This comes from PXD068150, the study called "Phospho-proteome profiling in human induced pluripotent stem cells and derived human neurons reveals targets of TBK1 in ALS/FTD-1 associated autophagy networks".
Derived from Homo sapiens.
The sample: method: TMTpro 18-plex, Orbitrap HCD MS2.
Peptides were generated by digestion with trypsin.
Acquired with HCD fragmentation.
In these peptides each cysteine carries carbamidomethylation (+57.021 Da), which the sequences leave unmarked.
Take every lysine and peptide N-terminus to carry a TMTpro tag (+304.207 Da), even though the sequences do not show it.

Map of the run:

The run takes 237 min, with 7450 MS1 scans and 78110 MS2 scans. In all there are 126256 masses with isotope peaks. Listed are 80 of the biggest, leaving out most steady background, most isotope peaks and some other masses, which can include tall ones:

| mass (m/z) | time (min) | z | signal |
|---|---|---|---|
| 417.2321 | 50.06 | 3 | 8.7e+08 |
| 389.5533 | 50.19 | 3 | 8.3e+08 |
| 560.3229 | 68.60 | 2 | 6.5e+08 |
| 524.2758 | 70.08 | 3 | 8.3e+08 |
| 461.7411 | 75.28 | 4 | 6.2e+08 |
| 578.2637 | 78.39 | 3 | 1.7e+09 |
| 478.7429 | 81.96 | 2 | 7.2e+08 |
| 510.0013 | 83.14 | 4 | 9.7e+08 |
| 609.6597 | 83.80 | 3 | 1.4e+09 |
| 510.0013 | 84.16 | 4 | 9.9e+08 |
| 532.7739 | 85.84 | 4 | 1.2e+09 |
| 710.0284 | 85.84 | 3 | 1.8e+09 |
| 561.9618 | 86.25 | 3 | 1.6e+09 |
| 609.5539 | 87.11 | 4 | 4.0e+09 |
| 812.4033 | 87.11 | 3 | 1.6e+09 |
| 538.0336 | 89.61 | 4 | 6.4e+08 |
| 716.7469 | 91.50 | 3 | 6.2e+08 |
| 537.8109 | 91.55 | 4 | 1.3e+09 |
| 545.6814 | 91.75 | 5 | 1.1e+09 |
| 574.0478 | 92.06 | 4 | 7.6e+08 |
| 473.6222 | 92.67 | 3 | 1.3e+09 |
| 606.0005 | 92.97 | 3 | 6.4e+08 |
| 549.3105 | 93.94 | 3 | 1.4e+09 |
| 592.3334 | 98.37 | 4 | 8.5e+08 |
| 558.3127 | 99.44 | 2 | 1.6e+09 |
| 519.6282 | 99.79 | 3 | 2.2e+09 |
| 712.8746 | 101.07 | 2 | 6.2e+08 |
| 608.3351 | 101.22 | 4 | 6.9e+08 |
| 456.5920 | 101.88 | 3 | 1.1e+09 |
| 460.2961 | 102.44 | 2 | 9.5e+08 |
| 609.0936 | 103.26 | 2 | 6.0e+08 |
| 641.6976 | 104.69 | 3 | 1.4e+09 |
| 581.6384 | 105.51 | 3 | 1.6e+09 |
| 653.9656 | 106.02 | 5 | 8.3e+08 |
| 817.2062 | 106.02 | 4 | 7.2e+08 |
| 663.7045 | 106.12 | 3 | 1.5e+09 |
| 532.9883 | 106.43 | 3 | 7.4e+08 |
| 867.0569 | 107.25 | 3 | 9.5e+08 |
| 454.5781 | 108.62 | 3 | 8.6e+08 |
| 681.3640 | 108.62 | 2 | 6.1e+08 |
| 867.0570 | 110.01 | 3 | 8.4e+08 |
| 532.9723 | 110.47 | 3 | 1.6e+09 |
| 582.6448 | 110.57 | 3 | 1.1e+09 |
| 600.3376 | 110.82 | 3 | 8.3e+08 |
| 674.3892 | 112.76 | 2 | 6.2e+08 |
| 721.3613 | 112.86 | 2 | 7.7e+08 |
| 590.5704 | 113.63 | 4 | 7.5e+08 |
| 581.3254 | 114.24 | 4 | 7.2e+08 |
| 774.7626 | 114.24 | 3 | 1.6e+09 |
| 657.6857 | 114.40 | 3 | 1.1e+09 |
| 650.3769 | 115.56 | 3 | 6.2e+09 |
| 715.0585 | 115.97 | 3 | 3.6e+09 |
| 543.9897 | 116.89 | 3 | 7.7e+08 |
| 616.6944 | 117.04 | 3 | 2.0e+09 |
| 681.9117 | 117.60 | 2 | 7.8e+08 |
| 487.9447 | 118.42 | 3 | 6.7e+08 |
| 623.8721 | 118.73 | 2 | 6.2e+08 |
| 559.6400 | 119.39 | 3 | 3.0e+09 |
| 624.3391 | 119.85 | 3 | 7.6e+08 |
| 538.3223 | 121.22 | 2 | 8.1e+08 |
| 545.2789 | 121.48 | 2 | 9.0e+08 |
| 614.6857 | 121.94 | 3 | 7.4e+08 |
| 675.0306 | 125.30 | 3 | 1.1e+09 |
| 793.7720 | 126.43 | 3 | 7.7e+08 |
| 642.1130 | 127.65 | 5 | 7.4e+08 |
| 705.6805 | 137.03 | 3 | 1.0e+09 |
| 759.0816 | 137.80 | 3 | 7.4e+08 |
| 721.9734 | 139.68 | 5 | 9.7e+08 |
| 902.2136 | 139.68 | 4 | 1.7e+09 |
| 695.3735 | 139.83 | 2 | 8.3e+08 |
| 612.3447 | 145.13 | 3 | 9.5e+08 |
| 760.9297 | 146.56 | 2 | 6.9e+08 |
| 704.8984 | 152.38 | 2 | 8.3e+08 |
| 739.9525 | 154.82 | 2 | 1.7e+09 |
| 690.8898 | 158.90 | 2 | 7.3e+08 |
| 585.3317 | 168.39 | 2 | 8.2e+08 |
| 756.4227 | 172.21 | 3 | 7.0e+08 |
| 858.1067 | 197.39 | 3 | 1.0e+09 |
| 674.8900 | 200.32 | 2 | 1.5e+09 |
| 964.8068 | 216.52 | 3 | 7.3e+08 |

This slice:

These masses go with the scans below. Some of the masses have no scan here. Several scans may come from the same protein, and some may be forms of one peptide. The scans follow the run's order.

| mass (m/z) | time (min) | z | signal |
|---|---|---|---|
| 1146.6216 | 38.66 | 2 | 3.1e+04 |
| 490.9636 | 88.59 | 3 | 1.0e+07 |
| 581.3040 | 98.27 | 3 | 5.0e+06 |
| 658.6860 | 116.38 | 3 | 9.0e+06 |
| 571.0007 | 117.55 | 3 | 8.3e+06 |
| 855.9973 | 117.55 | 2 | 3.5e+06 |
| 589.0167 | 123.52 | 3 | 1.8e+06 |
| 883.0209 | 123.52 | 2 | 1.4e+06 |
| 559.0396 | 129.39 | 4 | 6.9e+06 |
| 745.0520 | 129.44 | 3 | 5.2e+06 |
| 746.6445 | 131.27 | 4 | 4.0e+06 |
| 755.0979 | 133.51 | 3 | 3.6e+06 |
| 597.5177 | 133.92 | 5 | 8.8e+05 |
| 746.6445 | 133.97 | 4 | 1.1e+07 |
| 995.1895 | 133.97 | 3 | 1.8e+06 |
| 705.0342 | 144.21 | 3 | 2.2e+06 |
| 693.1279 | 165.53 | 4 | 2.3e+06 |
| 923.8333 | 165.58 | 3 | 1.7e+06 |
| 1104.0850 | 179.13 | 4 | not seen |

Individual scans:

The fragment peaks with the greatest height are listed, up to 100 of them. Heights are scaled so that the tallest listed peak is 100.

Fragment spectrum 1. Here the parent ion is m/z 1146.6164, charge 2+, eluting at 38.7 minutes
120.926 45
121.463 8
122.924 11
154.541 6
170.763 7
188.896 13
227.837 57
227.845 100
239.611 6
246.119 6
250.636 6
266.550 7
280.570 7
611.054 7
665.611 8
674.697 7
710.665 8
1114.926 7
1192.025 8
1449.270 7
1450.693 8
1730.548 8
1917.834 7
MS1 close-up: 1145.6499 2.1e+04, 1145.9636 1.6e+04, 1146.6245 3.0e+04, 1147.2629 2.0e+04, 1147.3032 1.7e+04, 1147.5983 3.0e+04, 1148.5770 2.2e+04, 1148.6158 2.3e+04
Annotated peaks: none
Interpretation: no confident match

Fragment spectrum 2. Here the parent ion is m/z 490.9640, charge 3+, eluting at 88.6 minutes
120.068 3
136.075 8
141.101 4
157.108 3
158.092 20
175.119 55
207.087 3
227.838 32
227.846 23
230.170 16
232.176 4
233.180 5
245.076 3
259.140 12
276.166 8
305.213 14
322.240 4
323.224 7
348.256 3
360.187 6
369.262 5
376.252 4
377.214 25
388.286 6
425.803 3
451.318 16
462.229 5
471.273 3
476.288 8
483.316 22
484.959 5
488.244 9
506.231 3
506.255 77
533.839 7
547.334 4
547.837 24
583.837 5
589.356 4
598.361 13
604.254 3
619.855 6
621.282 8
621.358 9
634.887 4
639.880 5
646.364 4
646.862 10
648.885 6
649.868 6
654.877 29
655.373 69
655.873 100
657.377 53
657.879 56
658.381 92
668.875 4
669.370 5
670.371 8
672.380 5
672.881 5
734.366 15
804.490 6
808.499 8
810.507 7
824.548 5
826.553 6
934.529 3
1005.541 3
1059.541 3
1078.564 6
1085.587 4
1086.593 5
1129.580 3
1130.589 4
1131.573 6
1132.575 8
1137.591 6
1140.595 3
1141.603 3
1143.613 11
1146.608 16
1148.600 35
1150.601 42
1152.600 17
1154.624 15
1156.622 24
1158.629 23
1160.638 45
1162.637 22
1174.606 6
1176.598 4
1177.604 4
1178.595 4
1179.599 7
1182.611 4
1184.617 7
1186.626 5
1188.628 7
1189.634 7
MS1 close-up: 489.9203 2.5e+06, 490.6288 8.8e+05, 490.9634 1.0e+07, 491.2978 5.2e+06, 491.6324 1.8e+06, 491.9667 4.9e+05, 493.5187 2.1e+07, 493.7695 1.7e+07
Annotated peaks: 157.108: y1-H2O, 158.092: y1-NH3, 175.119: y1, 259.140: y2-NH3, 276.166: y2, 305.213: intact tag, 360.187: y3-NH3, 369.262: b1(2+), 377.214: y3, 425.803: b2(2+), 483.316: b3(2+), 484.959: prec-H2O(3+), 488.244: y4-H2O, 506.255: y4, 547.837: b4(2+), 589.356: b5-H2O(2+), 598.361: b5(2+), 604.254: y5-NH3, 621.282: y5, 639.880: b6-H2O(2+), 648.885: b6(2+), 734.366: y6
Interpretation: KLDETTR [99%]

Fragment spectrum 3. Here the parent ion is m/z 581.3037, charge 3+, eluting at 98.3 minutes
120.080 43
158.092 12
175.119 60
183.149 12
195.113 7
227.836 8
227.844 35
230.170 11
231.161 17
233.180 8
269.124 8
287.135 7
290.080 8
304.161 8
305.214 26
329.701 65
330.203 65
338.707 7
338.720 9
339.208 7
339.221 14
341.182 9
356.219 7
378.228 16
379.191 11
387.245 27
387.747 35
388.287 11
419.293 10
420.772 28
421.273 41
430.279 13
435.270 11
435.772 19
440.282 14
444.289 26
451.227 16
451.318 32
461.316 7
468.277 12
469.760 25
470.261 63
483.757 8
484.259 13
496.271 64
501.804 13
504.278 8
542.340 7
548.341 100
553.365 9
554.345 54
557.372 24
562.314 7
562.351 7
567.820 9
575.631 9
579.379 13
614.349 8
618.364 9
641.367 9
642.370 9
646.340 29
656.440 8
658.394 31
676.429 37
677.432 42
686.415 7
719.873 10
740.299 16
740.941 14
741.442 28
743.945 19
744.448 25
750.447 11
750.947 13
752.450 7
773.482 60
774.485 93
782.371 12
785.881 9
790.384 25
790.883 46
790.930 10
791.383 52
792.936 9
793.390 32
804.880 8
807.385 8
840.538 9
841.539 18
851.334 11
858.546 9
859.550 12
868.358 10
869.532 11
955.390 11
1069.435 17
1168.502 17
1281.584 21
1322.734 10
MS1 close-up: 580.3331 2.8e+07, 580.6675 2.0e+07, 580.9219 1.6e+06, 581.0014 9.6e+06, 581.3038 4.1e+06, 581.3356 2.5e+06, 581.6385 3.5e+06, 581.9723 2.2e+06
Annotated peaks: 120.080: immonium F, 158.092: y1-NH3, 175.119: y1, 231.161: b1(2+), 287.135: y2-NH3, 304.161: y2, 305.214: intact tag, 451.227: y3, 461.316: b1, 501.804: b6(2+), 557.372: b2-NH3, 575.631: prec-NH3(3+), 646.340: b8(2+), 656.440: b3-NH3, 719.873: b9(2+), 740.299: y5, 851.334: y6-NH3, 868.358: y6, 955.390: y7, 1069.435: y8, 1168.502: y9, 1281.584: y10
Interpretation: RLVNSQCEFER [99%]

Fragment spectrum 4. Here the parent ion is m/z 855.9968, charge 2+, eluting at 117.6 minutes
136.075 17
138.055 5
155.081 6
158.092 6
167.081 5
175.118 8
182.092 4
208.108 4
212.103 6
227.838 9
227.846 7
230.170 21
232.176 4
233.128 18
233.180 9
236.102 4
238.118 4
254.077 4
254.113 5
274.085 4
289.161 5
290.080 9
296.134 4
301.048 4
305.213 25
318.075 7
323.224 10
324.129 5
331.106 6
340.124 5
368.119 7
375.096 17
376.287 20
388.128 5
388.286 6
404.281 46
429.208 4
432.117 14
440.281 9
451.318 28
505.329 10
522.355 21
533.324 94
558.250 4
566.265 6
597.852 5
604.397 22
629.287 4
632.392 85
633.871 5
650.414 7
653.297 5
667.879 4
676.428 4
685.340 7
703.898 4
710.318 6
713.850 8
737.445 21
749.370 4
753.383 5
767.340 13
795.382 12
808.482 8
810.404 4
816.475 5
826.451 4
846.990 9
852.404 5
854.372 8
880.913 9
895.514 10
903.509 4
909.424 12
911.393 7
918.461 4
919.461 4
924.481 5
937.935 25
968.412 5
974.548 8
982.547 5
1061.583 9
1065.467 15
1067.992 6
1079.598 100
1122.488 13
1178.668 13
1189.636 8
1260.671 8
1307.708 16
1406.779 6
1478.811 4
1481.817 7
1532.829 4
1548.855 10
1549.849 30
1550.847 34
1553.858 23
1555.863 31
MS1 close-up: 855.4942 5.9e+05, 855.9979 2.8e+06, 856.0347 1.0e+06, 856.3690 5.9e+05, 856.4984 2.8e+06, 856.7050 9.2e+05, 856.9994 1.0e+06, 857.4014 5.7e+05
Annotated peaks: 305.213: intact tag, 376.287: a1, 404.281: b1, 451.318: y1, 505.329: a2, 522.355: y2, 533.324: b2, 558.250: internal-PSSASQ, 604.397: a3, 632.392: b3, 650.414: y3, 737.445: y4, 808.482: y5, 816.475: b5, 846.990: prec-H2O(2+), 895.514: y6, 903.509: b6, 974.548: b7, 982.547: y7, 1061.583: b8, 1079.598: y8, 1178.668: y9, 1189.636: b9, 1260.671: b10, 1307.708: y10
Interpretation: VEVPSSASQAK [99%]

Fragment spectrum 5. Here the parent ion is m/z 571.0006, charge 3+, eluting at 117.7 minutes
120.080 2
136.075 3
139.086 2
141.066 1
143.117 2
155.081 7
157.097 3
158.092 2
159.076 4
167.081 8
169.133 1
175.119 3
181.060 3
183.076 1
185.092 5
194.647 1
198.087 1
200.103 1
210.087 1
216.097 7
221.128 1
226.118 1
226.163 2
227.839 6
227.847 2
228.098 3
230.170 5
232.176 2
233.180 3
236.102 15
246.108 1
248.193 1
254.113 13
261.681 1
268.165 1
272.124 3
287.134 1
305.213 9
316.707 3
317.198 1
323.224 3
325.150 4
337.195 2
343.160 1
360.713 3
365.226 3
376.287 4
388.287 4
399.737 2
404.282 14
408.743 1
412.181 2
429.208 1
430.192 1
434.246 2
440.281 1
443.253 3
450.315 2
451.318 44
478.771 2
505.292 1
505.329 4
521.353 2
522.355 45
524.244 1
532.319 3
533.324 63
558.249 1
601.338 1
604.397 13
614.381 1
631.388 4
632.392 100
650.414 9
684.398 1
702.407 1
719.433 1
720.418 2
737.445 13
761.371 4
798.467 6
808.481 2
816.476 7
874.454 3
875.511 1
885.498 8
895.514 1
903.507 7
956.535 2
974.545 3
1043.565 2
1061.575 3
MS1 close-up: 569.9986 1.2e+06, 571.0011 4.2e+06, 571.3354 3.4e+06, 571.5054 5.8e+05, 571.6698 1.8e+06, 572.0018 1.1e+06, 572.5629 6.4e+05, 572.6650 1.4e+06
Same neutral mass as scan 4, at another charge and at about the same time. The peaks in common include scan 4's b7, b8, y1, y2, y3, y4, y5 and y6.
Annotated peaks: 141.066: internal-SA-H2O, 157.097: internal-PS-CO, 159.076: internal-SA, 167.081: internal-PS-H2O, 185.092: internal-PS, 198.087: internal-SQ-H2O, 200.103: internal-QA, 216.097: internal-SQ, 226.163: y1(2+), 228.098: internal-SSA-H2O, 246.108: internal-SSA, 254.113: internal-PSS-H2O, 261.681: y2(2+), 272.124: internal-PSS, 287.134: internal-ASQ, 305.213: intact tag, 317.198: y3-NH3(2+), 343.160: internal-PSSA, 360.713: y4-NH3(2+), 376.287: a1, 404.282: b1, 430.192: internal-PSSAS, 451.318: y1, 505.329: a2, 522.355: y2, 533.324: b2, 558.249: internal-PSSASQ, 604.397: a3, 614.381: b3-H2O, 632.392: b3, 650.414: y3, 719.433: y4-H2O, 720.418: y4-NH3, 737.445: y4, 798.467: b5-H2O, 808.481: y5, 816.476: b5, 875.511: a6, 885.498: b6-H2O, 895.514: y6, 903.507: b6, 956.535: b7-H2O, 974.545: b7, 1043.565: b8-H2O, 1061.575: b8
Interpretation: VEVPSSASQAK [99%]

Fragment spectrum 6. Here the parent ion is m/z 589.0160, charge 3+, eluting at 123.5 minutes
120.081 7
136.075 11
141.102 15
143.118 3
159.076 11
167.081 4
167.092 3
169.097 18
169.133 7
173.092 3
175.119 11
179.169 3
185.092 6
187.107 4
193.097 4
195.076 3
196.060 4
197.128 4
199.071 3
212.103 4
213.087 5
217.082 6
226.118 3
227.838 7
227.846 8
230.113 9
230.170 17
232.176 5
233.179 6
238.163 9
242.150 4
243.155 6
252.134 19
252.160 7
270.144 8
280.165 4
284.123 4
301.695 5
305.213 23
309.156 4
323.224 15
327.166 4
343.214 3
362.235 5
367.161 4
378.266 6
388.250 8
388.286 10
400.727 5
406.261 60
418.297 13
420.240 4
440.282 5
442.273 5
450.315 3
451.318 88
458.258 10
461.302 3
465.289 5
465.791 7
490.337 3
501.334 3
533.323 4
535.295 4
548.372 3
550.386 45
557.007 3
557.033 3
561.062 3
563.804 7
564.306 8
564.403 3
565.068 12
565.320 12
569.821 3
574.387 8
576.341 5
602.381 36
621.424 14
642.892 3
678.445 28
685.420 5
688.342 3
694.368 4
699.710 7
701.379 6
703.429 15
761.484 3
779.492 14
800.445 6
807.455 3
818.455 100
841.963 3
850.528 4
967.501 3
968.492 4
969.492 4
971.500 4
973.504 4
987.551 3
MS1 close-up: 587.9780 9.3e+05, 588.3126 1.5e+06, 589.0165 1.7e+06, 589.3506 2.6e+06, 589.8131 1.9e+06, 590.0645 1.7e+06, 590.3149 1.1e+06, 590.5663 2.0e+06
Annotated peaks: 141.102: internal-PA-CO, 159.076: internal-TG, 169.097: internal-PA, 169.133: internal-PV-CO, 173.092: internal-AT, 185.092: internal-DP-CO, 197.128: internal-PV, 199.071: internal-TD-H2O, 212.103: internal-ATG-H2O, 213.087: internal-DP, 217.082: internal-TD, 230.113: internal-ATG, 252.134: internal-PAT-H2O, 270.144: internal-PAT, 284.123: internal-DPA, 305.213: intact tag, 327.166: internal-PATG, 378.266: a1, 406.261: b1, 451.318: y1, 465.289: y7-H2O(2+), 550.386: y2, 574.387: a3, 602.381: b3, 621.424: y3, 678.445: y4, 685.420: b4-H2O, 703.429: b4, 761.484: y5-H2O, 779.492: y5, 800.445: b5-H2O, 818.455: b5, 850.528: y6
Interpretation: TPVTDPATGAVK [99%]

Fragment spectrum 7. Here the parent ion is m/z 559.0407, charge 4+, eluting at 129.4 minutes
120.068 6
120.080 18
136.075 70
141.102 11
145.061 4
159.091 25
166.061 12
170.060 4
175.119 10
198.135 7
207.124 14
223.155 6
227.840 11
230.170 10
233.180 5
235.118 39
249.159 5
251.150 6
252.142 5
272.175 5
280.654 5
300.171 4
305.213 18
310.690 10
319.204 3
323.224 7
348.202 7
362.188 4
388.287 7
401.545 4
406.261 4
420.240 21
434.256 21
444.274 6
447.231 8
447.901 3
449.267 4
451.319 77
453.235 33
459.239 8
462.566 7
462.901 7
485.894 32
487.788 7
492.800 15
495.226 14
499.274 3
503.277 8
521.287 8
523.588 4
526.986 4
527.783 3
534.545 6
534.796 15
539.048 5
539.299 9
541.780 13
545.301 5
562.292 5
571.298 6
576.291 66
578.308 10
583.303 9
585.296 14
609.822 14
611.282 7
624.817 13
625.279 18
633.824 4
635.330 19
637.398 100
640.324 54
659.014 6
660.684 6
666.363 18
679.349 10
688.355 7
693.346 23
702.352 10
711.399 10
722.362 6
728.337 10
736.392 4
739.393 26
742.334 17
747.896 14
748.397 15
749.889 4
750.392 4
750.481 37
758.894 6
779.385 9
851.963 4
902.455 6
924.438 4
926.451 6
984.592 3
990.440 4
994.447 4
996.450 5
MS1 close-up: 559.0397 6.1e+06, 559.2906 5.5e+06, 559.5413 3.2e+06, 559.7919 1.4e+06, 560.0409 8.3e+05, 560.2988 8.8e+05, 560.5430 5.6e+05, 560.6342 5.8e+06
Annotated peaks: 120.080: immonium F, 145.061: internal-SG, 159.091: immonium W, 207.124: internal-PH-CO, 223.155: internal-HL-CO, 235.118: internal-PH, 251.150: internal-HL, 272.175: internal-LW-CO, 300.171: internal-LW, 305.213: intact tag, 310.690: y2-NH3(2+), 319.204: y2(2+), 348.202: internal-PHL, 406.261: a1, 434.256: b1, 444.274: y4(2+), 451.319: y1, 492.800: y5(2+), 495.226: b11(3+), 503.277: b2-H2O, 521.287: b2, 534.545: prec-H3PO4(4+), 541.780: b8(2+), 578.308: b3, 624.817: b10-H3PO4(2+), 625.279: b9(2+), 635.330: b4, 637.398: y2, 693.346: b11-H3PO4(2+), 722.362: b5, 742.334: b11(2+), 749.889: b12-H3PO4(2+), 750.392: b12-H3PO4(2+) iso1, 750.481: y3, 779.385: b6, 926.451: b7, 984.592: y5
Interpretation: ESGGSGFRS(ph)PHLWK [99%]

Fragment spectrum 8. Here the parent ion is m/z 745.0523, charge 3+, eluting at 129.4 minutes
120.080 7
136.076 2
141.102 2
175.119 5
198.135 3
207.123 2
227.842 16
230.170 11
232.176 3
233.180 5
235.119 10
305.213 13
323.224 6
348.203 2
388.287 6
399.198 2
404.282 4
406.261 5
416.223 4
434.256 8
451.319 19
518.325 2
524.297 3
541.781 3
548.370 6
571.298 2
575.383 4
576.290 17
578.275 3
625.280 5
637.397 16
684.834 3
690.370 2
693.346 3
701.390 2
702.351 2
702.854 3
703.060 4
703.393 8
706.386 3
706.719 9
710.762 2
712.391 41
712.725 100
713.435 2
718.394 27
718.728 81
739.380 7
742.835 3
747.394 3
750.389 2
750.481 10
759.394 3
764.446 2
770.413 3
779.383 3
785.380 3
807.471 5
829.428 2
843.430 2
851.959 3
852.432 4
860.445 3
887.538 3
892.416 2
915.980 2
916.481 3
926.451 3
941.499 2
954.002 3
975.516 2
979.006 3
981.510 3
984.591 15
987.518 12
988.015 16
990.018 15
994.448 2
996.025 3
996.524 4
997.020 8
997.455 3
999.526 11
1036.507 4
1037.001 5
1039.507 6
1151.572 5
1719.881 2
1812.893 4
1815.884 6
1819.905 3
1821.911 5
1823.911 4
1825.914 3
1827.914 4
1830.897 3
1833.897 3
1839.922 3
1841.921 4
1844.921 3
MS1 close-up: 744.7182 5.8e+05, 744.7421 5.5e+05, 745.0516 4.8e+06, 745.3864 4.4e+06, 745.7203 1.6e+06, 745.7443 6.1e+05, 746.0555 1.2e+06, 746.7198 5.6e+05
The same neutral mass as scan 7, in a different charge state and at about the same time. Recurring here: that scan's b6, b7, b8(2+), b9(2+), y1, y2, y3 and y5.
Annotated peaks: 120.080: immonium F, 305.213: intact tag, 348.203: internal-PHL, 406.261: a1, 434.256: b1, 451.319: y1, 541.781: b8(2+), 625.280: b9(2+), 637.397: y2, 693.346: b11-H3PO4(2+), 712.391: prec-H3PO4(3+), 712.725: prec-H3PO4(3+) iso1, 739.380: prec-NH3(3+), 747.394: y9-H2O(2+), 750.481: y3, 779.383: b6, 887.538: y4, 926.451: b7, 984.591: y5
Interpretation: ESGGSGFRS(ph)PHLWK [95%]

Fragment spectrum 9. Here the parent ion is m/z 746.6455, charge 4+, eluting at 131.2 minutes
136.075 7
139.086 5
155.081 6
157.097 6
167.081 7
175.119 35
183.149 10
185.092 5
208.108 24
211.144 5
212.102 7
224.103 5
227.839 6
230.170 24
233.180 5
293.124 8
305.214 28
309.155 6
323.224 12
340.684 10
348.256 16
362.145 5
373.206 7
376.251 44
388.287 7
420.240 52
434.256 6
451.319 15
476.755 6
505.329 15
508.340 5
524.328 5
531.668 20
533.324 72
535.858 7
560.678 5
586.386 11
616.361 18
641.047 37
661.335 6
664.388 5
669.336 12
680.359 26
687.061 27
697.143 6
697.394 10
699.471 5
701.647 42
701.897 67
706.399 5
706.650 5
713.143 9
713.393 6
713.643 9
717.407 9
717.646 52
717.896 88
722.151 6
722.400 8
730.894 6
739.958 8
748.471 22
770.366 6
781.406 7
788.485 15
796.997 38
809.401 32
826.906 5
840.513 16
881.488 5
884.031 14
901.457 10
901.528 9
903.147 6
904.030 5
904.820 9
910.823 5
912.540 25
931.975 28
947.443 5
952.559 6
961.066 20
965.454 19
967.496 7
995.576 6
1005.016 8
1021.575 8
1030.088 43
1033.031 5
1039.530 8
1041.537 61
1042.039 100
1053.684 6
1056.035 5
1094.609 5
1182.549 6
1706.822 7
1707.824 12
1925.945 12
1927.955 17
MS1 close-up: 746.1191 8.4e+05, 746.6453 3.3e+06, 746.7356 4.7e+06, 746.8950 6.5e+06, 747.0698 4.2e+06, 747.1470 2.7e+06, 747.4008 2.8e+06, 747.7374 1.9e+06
Annotated peaks: 175.119: y1, 305.214: intact tag, 309.155: internal-PPN, 420.240: b1, 505.329: a2, 524.328: y4-NH3, 531.668: y11(3+), 533.324: b2, 535.858: y6(2+), 560.678: y12(3+), 586.386: y7(2+), 616.361: b3-CH4SO, 641.047: y15(3+), 680.359: b3, 722.151: prec-H3PO4(4+), 722.400: prec-H3PO4(4+) iso1, 739.958: y10-NH3(2+), 748.471: y10(2+), 781.406: a4, 788.485: y11-NH3(2+), 796.997: y11(2+), 809.401: b4, 840.513: y12(2+), 884.031: y13(2+), 904.030: y14-NH3(2+), 912.540: y14(2+), 952.559: y15-NH3(2+), 961.066: y15(2+), 965.454: b6-H3PO4, 995.576: y16-H3PO4(2+), 1053.684: y6-NH3
Interpretation: DIM(ox)ESS(ph)PGSSPPNLTPKPLRR [85%]; DIM(ox)ES(ph)SPGSSPPNLTPKPLRR [10%]

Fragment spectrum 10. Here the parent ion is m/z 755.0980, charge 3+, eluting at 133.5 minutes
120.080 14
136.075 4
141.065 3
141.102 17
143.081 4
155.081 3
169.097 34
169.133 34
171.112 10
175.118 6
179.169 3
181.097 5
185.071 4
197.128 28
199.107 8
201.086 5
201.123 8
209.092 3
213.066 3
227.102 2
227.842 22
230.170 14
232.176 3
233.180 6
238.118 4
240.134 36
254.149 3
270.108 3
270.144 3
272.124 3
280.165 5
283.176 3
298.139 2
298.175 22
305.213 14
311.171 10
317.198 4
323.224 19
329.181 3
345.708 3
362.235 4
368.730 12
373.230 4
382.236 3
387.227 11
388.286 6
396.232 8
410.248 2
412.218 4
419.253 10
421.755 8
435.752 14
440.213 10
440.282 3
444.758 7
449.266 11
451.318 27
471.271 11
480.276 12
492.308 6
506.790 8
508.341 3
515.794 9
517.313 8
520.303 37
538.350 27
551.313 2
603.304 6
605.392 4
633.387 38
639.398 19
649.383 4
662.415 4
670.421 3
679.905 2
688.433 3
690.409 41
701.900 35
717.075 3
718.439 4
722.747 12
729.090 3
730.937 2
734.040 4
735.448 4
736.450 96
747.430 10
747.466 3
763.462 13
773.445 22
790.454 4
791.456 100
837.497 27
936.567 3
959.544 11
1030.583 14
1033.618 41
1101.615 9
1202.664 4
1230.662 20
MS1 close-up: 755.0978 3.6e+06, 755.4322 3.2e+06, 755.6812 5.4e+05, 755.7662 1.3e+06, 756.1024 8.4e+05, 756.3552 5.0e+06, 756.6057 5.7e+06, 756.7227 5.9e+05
Annotated peaks: 141.102: internal-PA-CO, 143.081: internal-AA, 169.097: internal-PA, 169.133: internal-PV-CO, 171.112: internal-LG, 181.097: internal-TP-H2O, 197.128: internal-PV, 199.107: internal-TP, 201.086: internal-AE, 201.123: internal-VT, 209.092: internal-EP-H2O, 227.102: internal-EP, 240.134: internal-PAA, 270.144: internal-TPA, 272.124: internal-AAE, 280.165: internal-PVT-H2O, 298.139: internal-AEP, 298.175: internal-PVT, 305.213: intact tag, 311.171: internal-PAAA, 329.181: internal-SALG, 362.235: b1, 368.730: y4(2+), 410.248: y5-H2O(2+), 419.253: y5(2+), 440.213: internal-PAAAE, 449.266: b2, 451.318: y1, 492.308: a3, 517.313: y7(2+), 520.303: b3, 538.350: y2, 605.392: a4, 633.387: b4, 639.398: y3, 662.415: a5, 690.409: b5, 718.439: y4-H2O, 736.450: y4, 763.462: a6, 773.445: b6-H2O, 791.456: b6, 837.497: y5, 936.567: y6, 959.544: b8, 1030.583: b9, 1033.618: y7, 1101.615: b10, 1202.664: a11, 1230.662: b11
Interpretation: GSALGTPAAAEPVTPTSK [99%]

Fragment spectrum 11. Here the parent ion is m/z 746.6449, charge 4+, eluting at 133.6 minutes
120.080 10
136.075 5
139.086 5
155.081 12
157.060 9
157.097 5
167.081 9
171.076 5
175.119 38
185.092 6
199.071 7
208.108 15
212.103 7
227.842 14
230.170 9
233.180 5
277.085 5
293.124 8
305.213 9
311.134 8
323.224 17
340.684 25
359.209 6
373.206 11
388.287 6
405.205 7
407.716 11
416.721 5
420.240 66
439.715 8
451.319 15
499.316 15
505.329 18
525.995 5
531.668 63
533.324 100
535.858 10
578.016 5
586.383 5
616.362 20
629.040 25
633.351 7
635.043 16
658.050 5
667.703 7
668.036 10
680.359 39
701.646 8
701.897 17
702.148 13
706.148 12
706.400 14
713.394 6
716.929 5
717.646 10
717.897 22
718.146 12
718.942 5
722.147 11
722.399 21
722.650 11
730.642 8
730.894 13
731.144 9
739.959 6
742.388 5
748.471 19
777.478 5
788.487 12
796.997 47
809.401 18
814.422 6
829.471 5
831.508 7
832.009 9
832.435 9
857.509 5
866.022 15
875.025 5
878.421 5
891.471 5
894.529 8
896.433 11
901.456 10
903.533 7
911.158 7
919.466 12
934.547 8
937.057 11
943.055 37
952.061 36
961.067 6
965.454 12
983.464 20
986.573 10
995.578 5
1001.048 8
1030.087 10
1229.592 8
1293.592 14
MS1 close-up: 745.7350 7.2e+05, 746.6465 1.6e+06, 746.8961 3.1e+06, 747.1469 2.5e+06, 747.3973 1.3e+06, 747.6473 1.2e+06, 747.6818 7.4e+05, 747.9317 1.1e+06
The same precursor as scan 9, but 2 min later. A modification may sit on another residue here, which would move the fragments between the two sites. The peaks in common include scan 9's b3, b4, y1, y6(2+), y7(2+), y10(2+), y11(2+) and y11(3+).
Annotated peaks: 155.081: internal-PG, 157.097: internal-SP-CO, 167.081: internal-SP-H2O, 175.119: y1, 185.092: internal-SP, 212.103: internal-PN, 277.085: internal-M(ox)E, 305.213: intact tag, 420.240: b1, 499.316: y10(3+), 505.329: a2, 531.668: y11(3+), 533.324: b2, 535.858: y6(2+), 586.383: y7(2+), 616.362: b3-CH4SO, 667.703: y15(3+), 668.036: y15(3+) iso1, 680.359: b3, 722.147: prec-H3PO4(4+), 722.399: prec-H3PO4(4+) iso1, 722.650: prec-H3PO4(4+) iso2, 730.642: prec-CH4SO(4+), 730.894: prec-CH4SO(4+) iso1, 731.144: prec-CH4SO(4+) iso2, 739.959: y10-NH3(2+), 742.388: prec-NH3(4+), 748.471: y10(2+), 788.487: y11-NH3(2+), 796.997: y11(2+), 809.401: b4, 831.508: y12-H3PO4(2+), 832.009: y12-H3PO4(2+) iso1, 832.435: b5-CH4SO, 875.025: y13-H3PO4(2+), 878.421: b5-H2O, 896.433: b5, 903.533: y14-H3PO4(2+), 919.466: b6-CH4SO, 952.061: y15-H3PO4(2+), 965.454: b6-H2O, 983.464: b6, 995.578: y16-H3PO4(2+), 1001.048: y15(2+), 1293.592: b10-H3PO4
Interpretation: DIM(ox)ESSPGSS(ph)PPNLTPKPLRR [95%]; DIM(ox)ESSPGS(ph)SPPNLTPKPLRR [5%]

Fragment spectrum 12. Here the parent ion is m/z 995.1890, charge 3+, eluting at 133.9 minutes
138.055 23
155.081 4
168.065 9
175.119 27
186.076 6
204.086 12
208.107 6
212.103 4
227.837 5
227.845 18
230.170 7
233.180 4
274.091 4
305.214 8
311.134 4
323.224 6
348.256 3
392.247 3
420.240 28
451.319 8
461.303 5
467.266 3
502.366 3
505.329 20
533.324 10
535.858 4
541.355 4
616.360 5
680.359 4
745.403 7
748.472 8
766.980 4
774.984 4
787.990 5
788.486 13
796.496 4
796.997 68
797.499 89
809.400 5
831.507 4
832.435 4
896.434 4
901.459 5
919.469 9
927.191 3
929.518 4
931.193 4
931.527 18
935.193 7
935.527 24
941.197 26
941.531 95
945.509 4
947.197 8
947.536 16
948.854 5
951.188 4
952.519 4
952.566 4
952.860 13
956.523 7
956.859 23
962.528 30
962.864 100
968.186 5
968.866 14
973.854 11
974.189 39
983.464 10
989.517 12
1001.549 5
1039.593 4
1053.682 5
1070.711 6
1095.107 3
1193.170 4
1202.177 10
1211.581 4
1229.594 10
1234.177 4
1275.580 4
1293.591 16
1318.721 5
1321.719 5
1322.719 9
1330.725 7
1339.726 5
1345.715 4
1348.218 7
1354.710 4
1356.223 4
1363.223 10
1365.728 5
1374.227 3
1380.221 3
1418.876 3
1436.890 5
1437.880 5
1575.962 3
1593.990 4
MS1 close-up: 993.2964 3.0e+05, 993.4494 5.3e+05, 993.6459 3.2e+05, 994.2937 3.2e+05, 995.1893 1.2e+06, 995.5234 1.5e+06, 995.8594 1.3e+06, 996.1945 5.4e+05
Same neutral mass as scan 11, in a different charge state and at about the same time. Shared peaks include that scan's b3, b4, b5, b6, y1, y6(2+), y10(2+) and y11(2+).
Annotated peaks: 175.119: y1, 305.214: intact tag, 392.247: a1, 420.240: b1, 505.329: a2, 533.324: b2, 535.858: y6(2+), 541.355: y4, 616.360: b3-CH4SO, 680.359: b3, 745.403: b4-CH4SO, 748.472: y10(2+), 787.990: y11-H2O(2+), 788.486: y11-NH3(2+), 796.997: y11(2+), 797.499: y11(2+) iso1, 809.400: b4, 831.507: y12-H3PO4(2+), 832.435: b5-CH4SO, 896.434: b5, 919.469: b6-CH4SO, 952.519: y14(2+), 962.528: prec-H3PO4(3+), 962.864: prec-H3PO4(3+) iso1, 973.854: prec-CH4SO(3+), 983.464: b6, 989.517: prec-NH3(3+), 1053.682: y6-NH3, 1070.711: y6, 1293.591: b10-H3PO4, 1356.223: b20-H3PO4(2+), 1575.962: y11-NH3
Interpretation: DIM(ox)ESSPGSS(ph)PPNLTPKPLRR [98%]

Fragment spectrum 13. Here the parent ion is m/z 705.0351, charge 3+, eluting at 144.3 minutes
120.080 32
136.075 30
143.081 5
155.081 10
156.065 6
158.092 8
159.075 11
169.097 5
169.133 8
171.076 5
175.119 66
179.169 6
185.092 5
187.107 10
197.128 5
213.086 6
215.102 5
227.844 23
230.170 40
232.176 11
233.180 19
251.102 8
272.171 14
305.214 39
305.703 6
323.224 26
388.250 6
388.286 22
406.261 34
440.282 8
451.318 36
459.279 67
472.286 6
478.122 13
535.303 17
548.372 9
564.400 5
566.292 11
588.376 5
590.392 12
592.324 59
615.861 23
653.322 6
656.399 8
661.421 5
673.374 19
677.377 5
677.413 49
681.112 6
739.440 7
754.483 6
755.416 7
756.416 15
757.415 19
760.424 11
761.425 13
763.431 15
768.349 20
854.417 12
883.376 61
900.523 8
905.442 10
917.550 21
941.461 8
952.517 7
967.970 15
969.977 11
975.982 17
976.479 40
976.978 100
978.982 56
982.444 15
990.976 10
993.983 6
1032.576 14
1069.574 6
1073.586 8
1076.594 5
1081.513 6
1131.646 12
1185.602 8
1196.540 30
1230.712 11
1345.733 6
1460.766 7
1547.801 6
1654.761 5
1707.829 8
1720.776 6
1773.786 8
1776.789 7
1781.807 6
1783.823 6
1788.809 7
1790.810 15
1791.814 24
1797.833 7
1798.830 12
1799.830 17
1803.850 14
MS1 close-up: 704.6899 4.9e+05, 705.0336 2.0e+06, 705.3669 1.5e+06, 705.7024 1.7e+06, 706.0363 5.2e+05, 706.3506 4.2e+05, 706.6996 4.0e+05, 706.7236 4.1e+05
Annotated peaks: 120.080: immonium F, 136.075: immonium Y, 158.092: y1-NH3, 175.119: y1, 305.214: intact tag, 406.261: b1, 459.279: y4(2+), 478.122: internal-CSDD, 566.292: b2, 590.392: y2-NH3, 615.861: y7(2+), 653.322: b3, 673.374: y8(2+), 754.483: y3, 768.349: b4, 854.417: y11(2+), 883.376: b5, 900.523: y4-NH3, 917.550: y4, 982.444: b6, 1032.576: y5, 1081.513: b7, 1131.646: y6, 1196.540: b8, 1230.712: y7, 1345.733: y8, 1460.766: y9, 1547.801: y10, 1707.829: y11
Interpretation: TCSDDVVDYFKR [99%]

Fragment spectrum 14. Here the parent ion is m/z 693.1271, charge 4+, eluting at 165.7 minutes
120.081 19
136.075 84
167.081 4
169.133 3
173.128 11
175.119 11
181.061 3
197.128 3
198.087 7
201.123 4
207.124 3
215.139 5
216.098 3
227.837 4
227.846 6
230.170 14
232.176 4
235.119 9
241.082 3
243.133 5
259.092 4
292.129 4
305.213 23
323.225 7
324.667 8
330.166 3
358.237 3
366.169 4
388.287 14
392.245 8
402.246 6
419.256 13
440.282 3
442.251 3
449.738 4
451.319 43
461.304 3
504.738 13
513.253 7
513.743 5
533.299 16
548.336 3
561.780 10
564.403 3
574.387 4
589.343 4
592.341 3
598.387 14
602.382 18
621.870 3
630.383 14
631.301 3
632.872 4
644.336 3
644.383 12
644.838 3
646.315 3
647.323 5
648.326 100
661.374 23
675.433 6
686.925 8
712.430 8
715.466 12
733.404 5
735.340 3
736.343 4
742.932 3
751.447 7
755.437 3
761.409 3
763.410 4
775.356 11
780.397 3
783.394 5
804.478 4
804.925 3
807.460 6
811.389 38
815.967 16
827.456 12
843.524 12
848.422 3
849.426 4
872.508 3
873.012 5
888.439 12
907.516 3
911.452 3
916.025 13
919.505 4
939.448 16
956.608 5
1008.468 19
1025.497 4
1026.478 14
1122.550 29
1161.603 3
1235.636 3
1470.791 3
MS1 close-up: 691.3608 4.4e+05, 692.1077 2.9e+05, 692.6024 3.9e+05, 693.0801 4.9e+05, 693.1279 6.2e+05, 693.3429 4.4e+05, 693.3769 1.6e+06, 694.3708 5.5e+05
Annotated peaks: 120.081: immonium F, 136.075: immonium Y, 173.128: internal-SI-CO, 198.087: internal-QS-H2O, 201.123: internal-SI, 215.139: internal-IE-CO, 216.098: internal-QS, 241.082: internal-EE-H2O, 243.133: internal-IE, 259.092: internal-EE, 292.129: internal-YQ, 305.213: intact tag, 330.166: internal-SIE, 419.256: b1, 451.319: y1, 533.299: b2, 548.336: internal-KD, 598.387: y2, 621.870: y5-NH3(2+), 630.383: y5(2+), 631.301: b3-NH3, 648.326: b3, 675.433: internal-ELK, 686.925: y6(2+), 712.430: y3, 742.932: y7-NH3(2+), 751.447: y7(2+), 783.394: a4, 804.478: internal-EELK, 807.460: y8-NH3(2+), 811.389: b4, 815.967: y8(2+), 827.456: y4, 872.508: y9(2+), 873.012: y9(2+) iso1, 907.516: y10-NH3(2+), 911.452: a5, 916.025: y10(2+), 939.448: b5, 1008.468: b6-H2O, 1026.478: b6
Interpretation: NNDYQSIEELKDNFK [99%]
Looks chimeric with: SPLLQLPHIEEDNLR/3 at m/z 693.39, with 175.119: y1, 402.246: y3, 602.382: b3, 646.315: y5, 715.466: b4, 775.356: y6, 843.524: b5, 888.439: y7, 956.608: b6, 1025.497: y8, 1122.550: y9, 1235.636: y10

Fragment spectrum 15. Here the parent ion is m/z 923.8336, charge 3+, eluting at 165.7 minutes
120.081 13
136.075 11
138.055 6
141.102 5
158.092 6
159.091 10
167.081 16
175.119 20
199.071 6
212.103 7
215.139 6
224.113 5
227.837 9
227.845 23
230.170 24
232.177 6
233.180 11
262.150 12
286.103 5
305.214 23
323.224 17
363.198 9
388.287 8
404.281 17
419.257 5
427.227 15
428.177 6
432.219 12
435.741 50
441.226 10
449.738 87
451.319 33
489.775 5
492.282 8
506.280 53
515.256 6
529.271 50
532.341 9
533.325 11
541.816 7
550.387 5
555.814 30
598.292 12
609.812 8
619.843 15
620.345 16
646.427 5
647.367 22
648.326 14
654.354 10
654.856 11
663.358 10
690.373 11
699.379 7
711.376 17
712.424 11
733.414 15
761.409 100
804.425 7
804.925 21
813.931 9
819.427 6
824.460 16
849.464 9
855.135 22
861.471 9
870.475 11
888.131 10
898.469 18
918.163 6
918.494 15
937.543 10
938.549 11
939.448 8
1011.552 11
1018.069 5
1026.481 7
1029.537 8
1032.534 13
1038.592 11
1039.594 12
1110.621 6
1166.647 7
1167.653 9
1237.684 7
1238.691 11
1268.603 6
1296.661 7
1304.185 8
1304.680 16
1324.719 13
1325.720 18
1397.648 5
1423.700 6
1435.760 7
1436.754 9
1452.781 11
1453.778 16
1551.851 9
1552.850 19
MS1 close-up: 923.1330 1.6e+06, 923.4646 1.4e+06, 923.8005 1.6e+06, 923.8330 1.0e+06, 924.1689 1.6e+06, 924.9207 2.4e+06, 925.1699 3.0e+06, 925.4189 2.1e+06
Same neutral mass as scan 14, at another charge and at about the same time. The peaks in common include that scan's b1, b3, b5, b6, y1 and y3.
Annotated peaks: 120.081: immonium F, 136.075: immonium Y, 305.214: intact tag, 419.257: b1, 451.319: y1, 648.326: b3, 712.424: y3, 918.163: prec-NH3(3+), 918.494: prec-NH3(3+) iso1, 939.448: b5, 1026.481: b6, 1029.537: b12(2+), 1268.603: b8, 1397.648: b9
Interpretation: NNDYQSIEELKDNFK [90%]

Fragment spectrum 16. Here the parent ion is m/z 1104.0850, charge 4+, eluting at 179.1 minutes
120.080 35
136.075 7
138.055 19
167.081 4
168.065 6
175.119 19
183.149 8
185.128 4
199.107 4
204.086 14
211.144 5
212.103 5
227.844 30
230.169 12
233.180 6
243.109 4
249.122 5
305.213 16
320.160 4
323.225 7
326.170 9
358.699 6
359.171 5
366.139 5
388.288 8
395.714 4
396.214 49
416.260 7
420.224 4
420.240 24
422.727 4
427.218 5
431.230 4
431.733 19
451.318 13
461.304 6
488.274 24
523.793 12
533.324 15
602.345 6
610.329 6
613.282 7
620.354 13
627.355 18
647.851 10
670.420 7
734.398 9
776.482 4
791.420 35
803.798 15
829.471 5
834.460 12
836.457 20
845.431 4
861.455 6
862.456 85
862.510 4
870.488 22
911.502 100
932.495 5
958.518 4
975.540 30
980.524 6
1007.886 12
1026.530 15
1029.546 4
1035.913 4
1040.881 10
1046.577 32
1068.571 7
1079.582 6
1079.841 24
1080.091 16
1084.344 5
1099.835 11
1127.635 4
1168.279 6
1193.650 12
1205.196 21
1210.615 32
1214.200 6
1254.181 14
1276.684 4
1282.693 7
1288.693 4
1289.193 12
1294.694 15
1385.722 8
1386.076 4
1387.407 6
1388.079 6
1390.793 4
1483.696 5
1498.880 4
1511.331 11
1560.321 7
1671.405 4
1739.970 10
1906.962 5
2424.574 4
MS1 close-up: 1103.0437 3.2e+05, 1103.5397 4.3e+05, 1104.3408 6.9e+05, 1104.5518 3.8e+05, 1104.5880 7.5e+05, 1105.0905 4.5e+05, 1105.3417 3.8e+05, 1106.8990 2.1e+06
Annotated peaks: 120.080: immonium F, 175.119: y1, 183.149: internal-PL-CO, 185.128: internal-AL, 199.107: internal-TP, 211.144: internal-PL, 212.103: internal-PN, 243.109: internal-NGA, 249.122: internal-FT, 305.213: intact tag, 320.160: internal-AFT, 326.170: internal-PLD, 416.260: y4, 420.240: b1, 427.218: internal-TPLD, 533.324: b2, 602.345: b3-H2O, 610.329: y6-NH3, 613.282: internal-PLDTAD, 620.354: b3, 627.355: y6, 734.398: b4, 791.420: b5, 834.460: a6, 836.457: y19(3+), 845.431: b6-NH3, 862.456: b6, 911.502: y10, 958.518: b7-NH3, 975.540: b7, 1026.530: y11, 1029.546: b8-NH3, 1046.577: b8, 1079.582: prec-H3PO4(4+), 1079.841: prec-H3PO4(4+) iso1, 1080.091: prec-H3PO4(4+) iso2, 1099.835: prec-NH3(4+), 1168.279: b25(3+), 1193.650: b9, 1205.196: y19-H3PO4(2+), 1254.181: b19(2+), 1276.684: b10-H2O, 1288.693: b20-H2O(2+), 1289.193: b20-NH3(2+), 1294.694: b10, 1511.331: y25-H3PO4(2+), 1560.321: y25(2+), 1906.962: b16
Interpretation: DISNGALAFTPLDTADPAKSPKPS(ph)N(deam)GAGVPNGALR [90%]

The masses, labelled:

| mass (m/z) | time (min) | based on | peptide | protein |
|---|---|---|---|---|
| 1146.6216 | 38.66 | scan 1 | unlabelled | - |
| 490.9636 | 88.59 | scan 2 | KLDETTR | BRD7 |
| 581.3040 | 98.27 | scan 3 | RLVNSQCEFER | BRD7 |
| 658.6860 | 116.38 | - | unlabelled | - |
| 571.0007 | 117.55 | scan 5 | VEVPSSASQAK | NSUN5 |
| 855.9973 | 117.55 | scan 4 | VEVPSSASQAK | NSUN5 |
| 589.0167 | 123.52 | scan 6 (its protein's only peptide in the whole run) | TPVTDPATGAVK | ACADVL (rests on one peptide) |
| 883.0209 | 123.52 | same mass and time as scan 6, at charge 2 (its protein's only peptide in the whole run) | TPVTDPATGAVK | ACADVL (rests on one peptide) |
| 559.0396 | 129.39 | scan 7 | ESGGSGFRS(ph)PHLWK | ABL1 |
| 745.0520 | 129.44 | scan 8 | ESGGSGFRS(ph)PHLWK | ABL1 |
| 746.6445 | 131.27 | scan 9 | DIM(ox)ESS(ph)PGSSPPNLTPKPLRR (site uncertain) | ABL1 |
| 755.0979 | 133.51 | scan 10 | GSALGTPAAAEPVTPTSK | ABL1 |
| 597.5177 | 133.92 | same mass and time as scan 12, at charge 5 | DIM(ox)ESSPGSS(ph)PPNLTPKPLRR | ABL1 |
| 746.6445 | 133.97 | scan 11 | DIM(ox)ESSPGSS(ph)PPNLTPKPLRR (site uncertain) | ABL1 |
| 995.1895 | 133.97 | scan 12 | DIM(ox)ESSPGSS(ph)PPNLTPKPLRR | ABL1 |
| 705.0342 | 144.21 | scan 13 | TCSDDVVDYFKR | NSUN5 (or a close relative) |
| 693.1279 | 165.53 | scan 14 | NNDYQSIEELKDNFK | BRD7 |
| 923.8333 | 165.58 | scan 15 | NNDYQSIEELKDNFK | BRD7 |
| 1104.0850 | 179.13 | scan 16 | DISNGALAFTPLDTADPAKSPKPS(ph)N(deam)GAGVPNGALR | ABL1 |

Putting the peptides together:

- Scans 2, 3, 14 and 15: 3 peptides of Bromodomain-containing protein 7 (BRD7, Q9NPI1). These scans cover residues 187-201, 332-342 and 545-551 of its 651 residues.
- Scans 4, 5 and 13: 2 peptides of Isoform 2 of 28S rRNA (cytosine-C(5))-methyltransferase (NSUN5, Q96P11-2). These scans cover residues 145-156 and 425-435 of its 466 residues. 1 of the peptides could also come from a close relative.
- Scans 7, 8, 9, 10, 11, 12 and 16: 4 peptides of Tyrosine-protein kinase ABL1 (ABL1, P00519). These scans cover residues 640-688, 800-820 and 839-856 of its 1130 residues.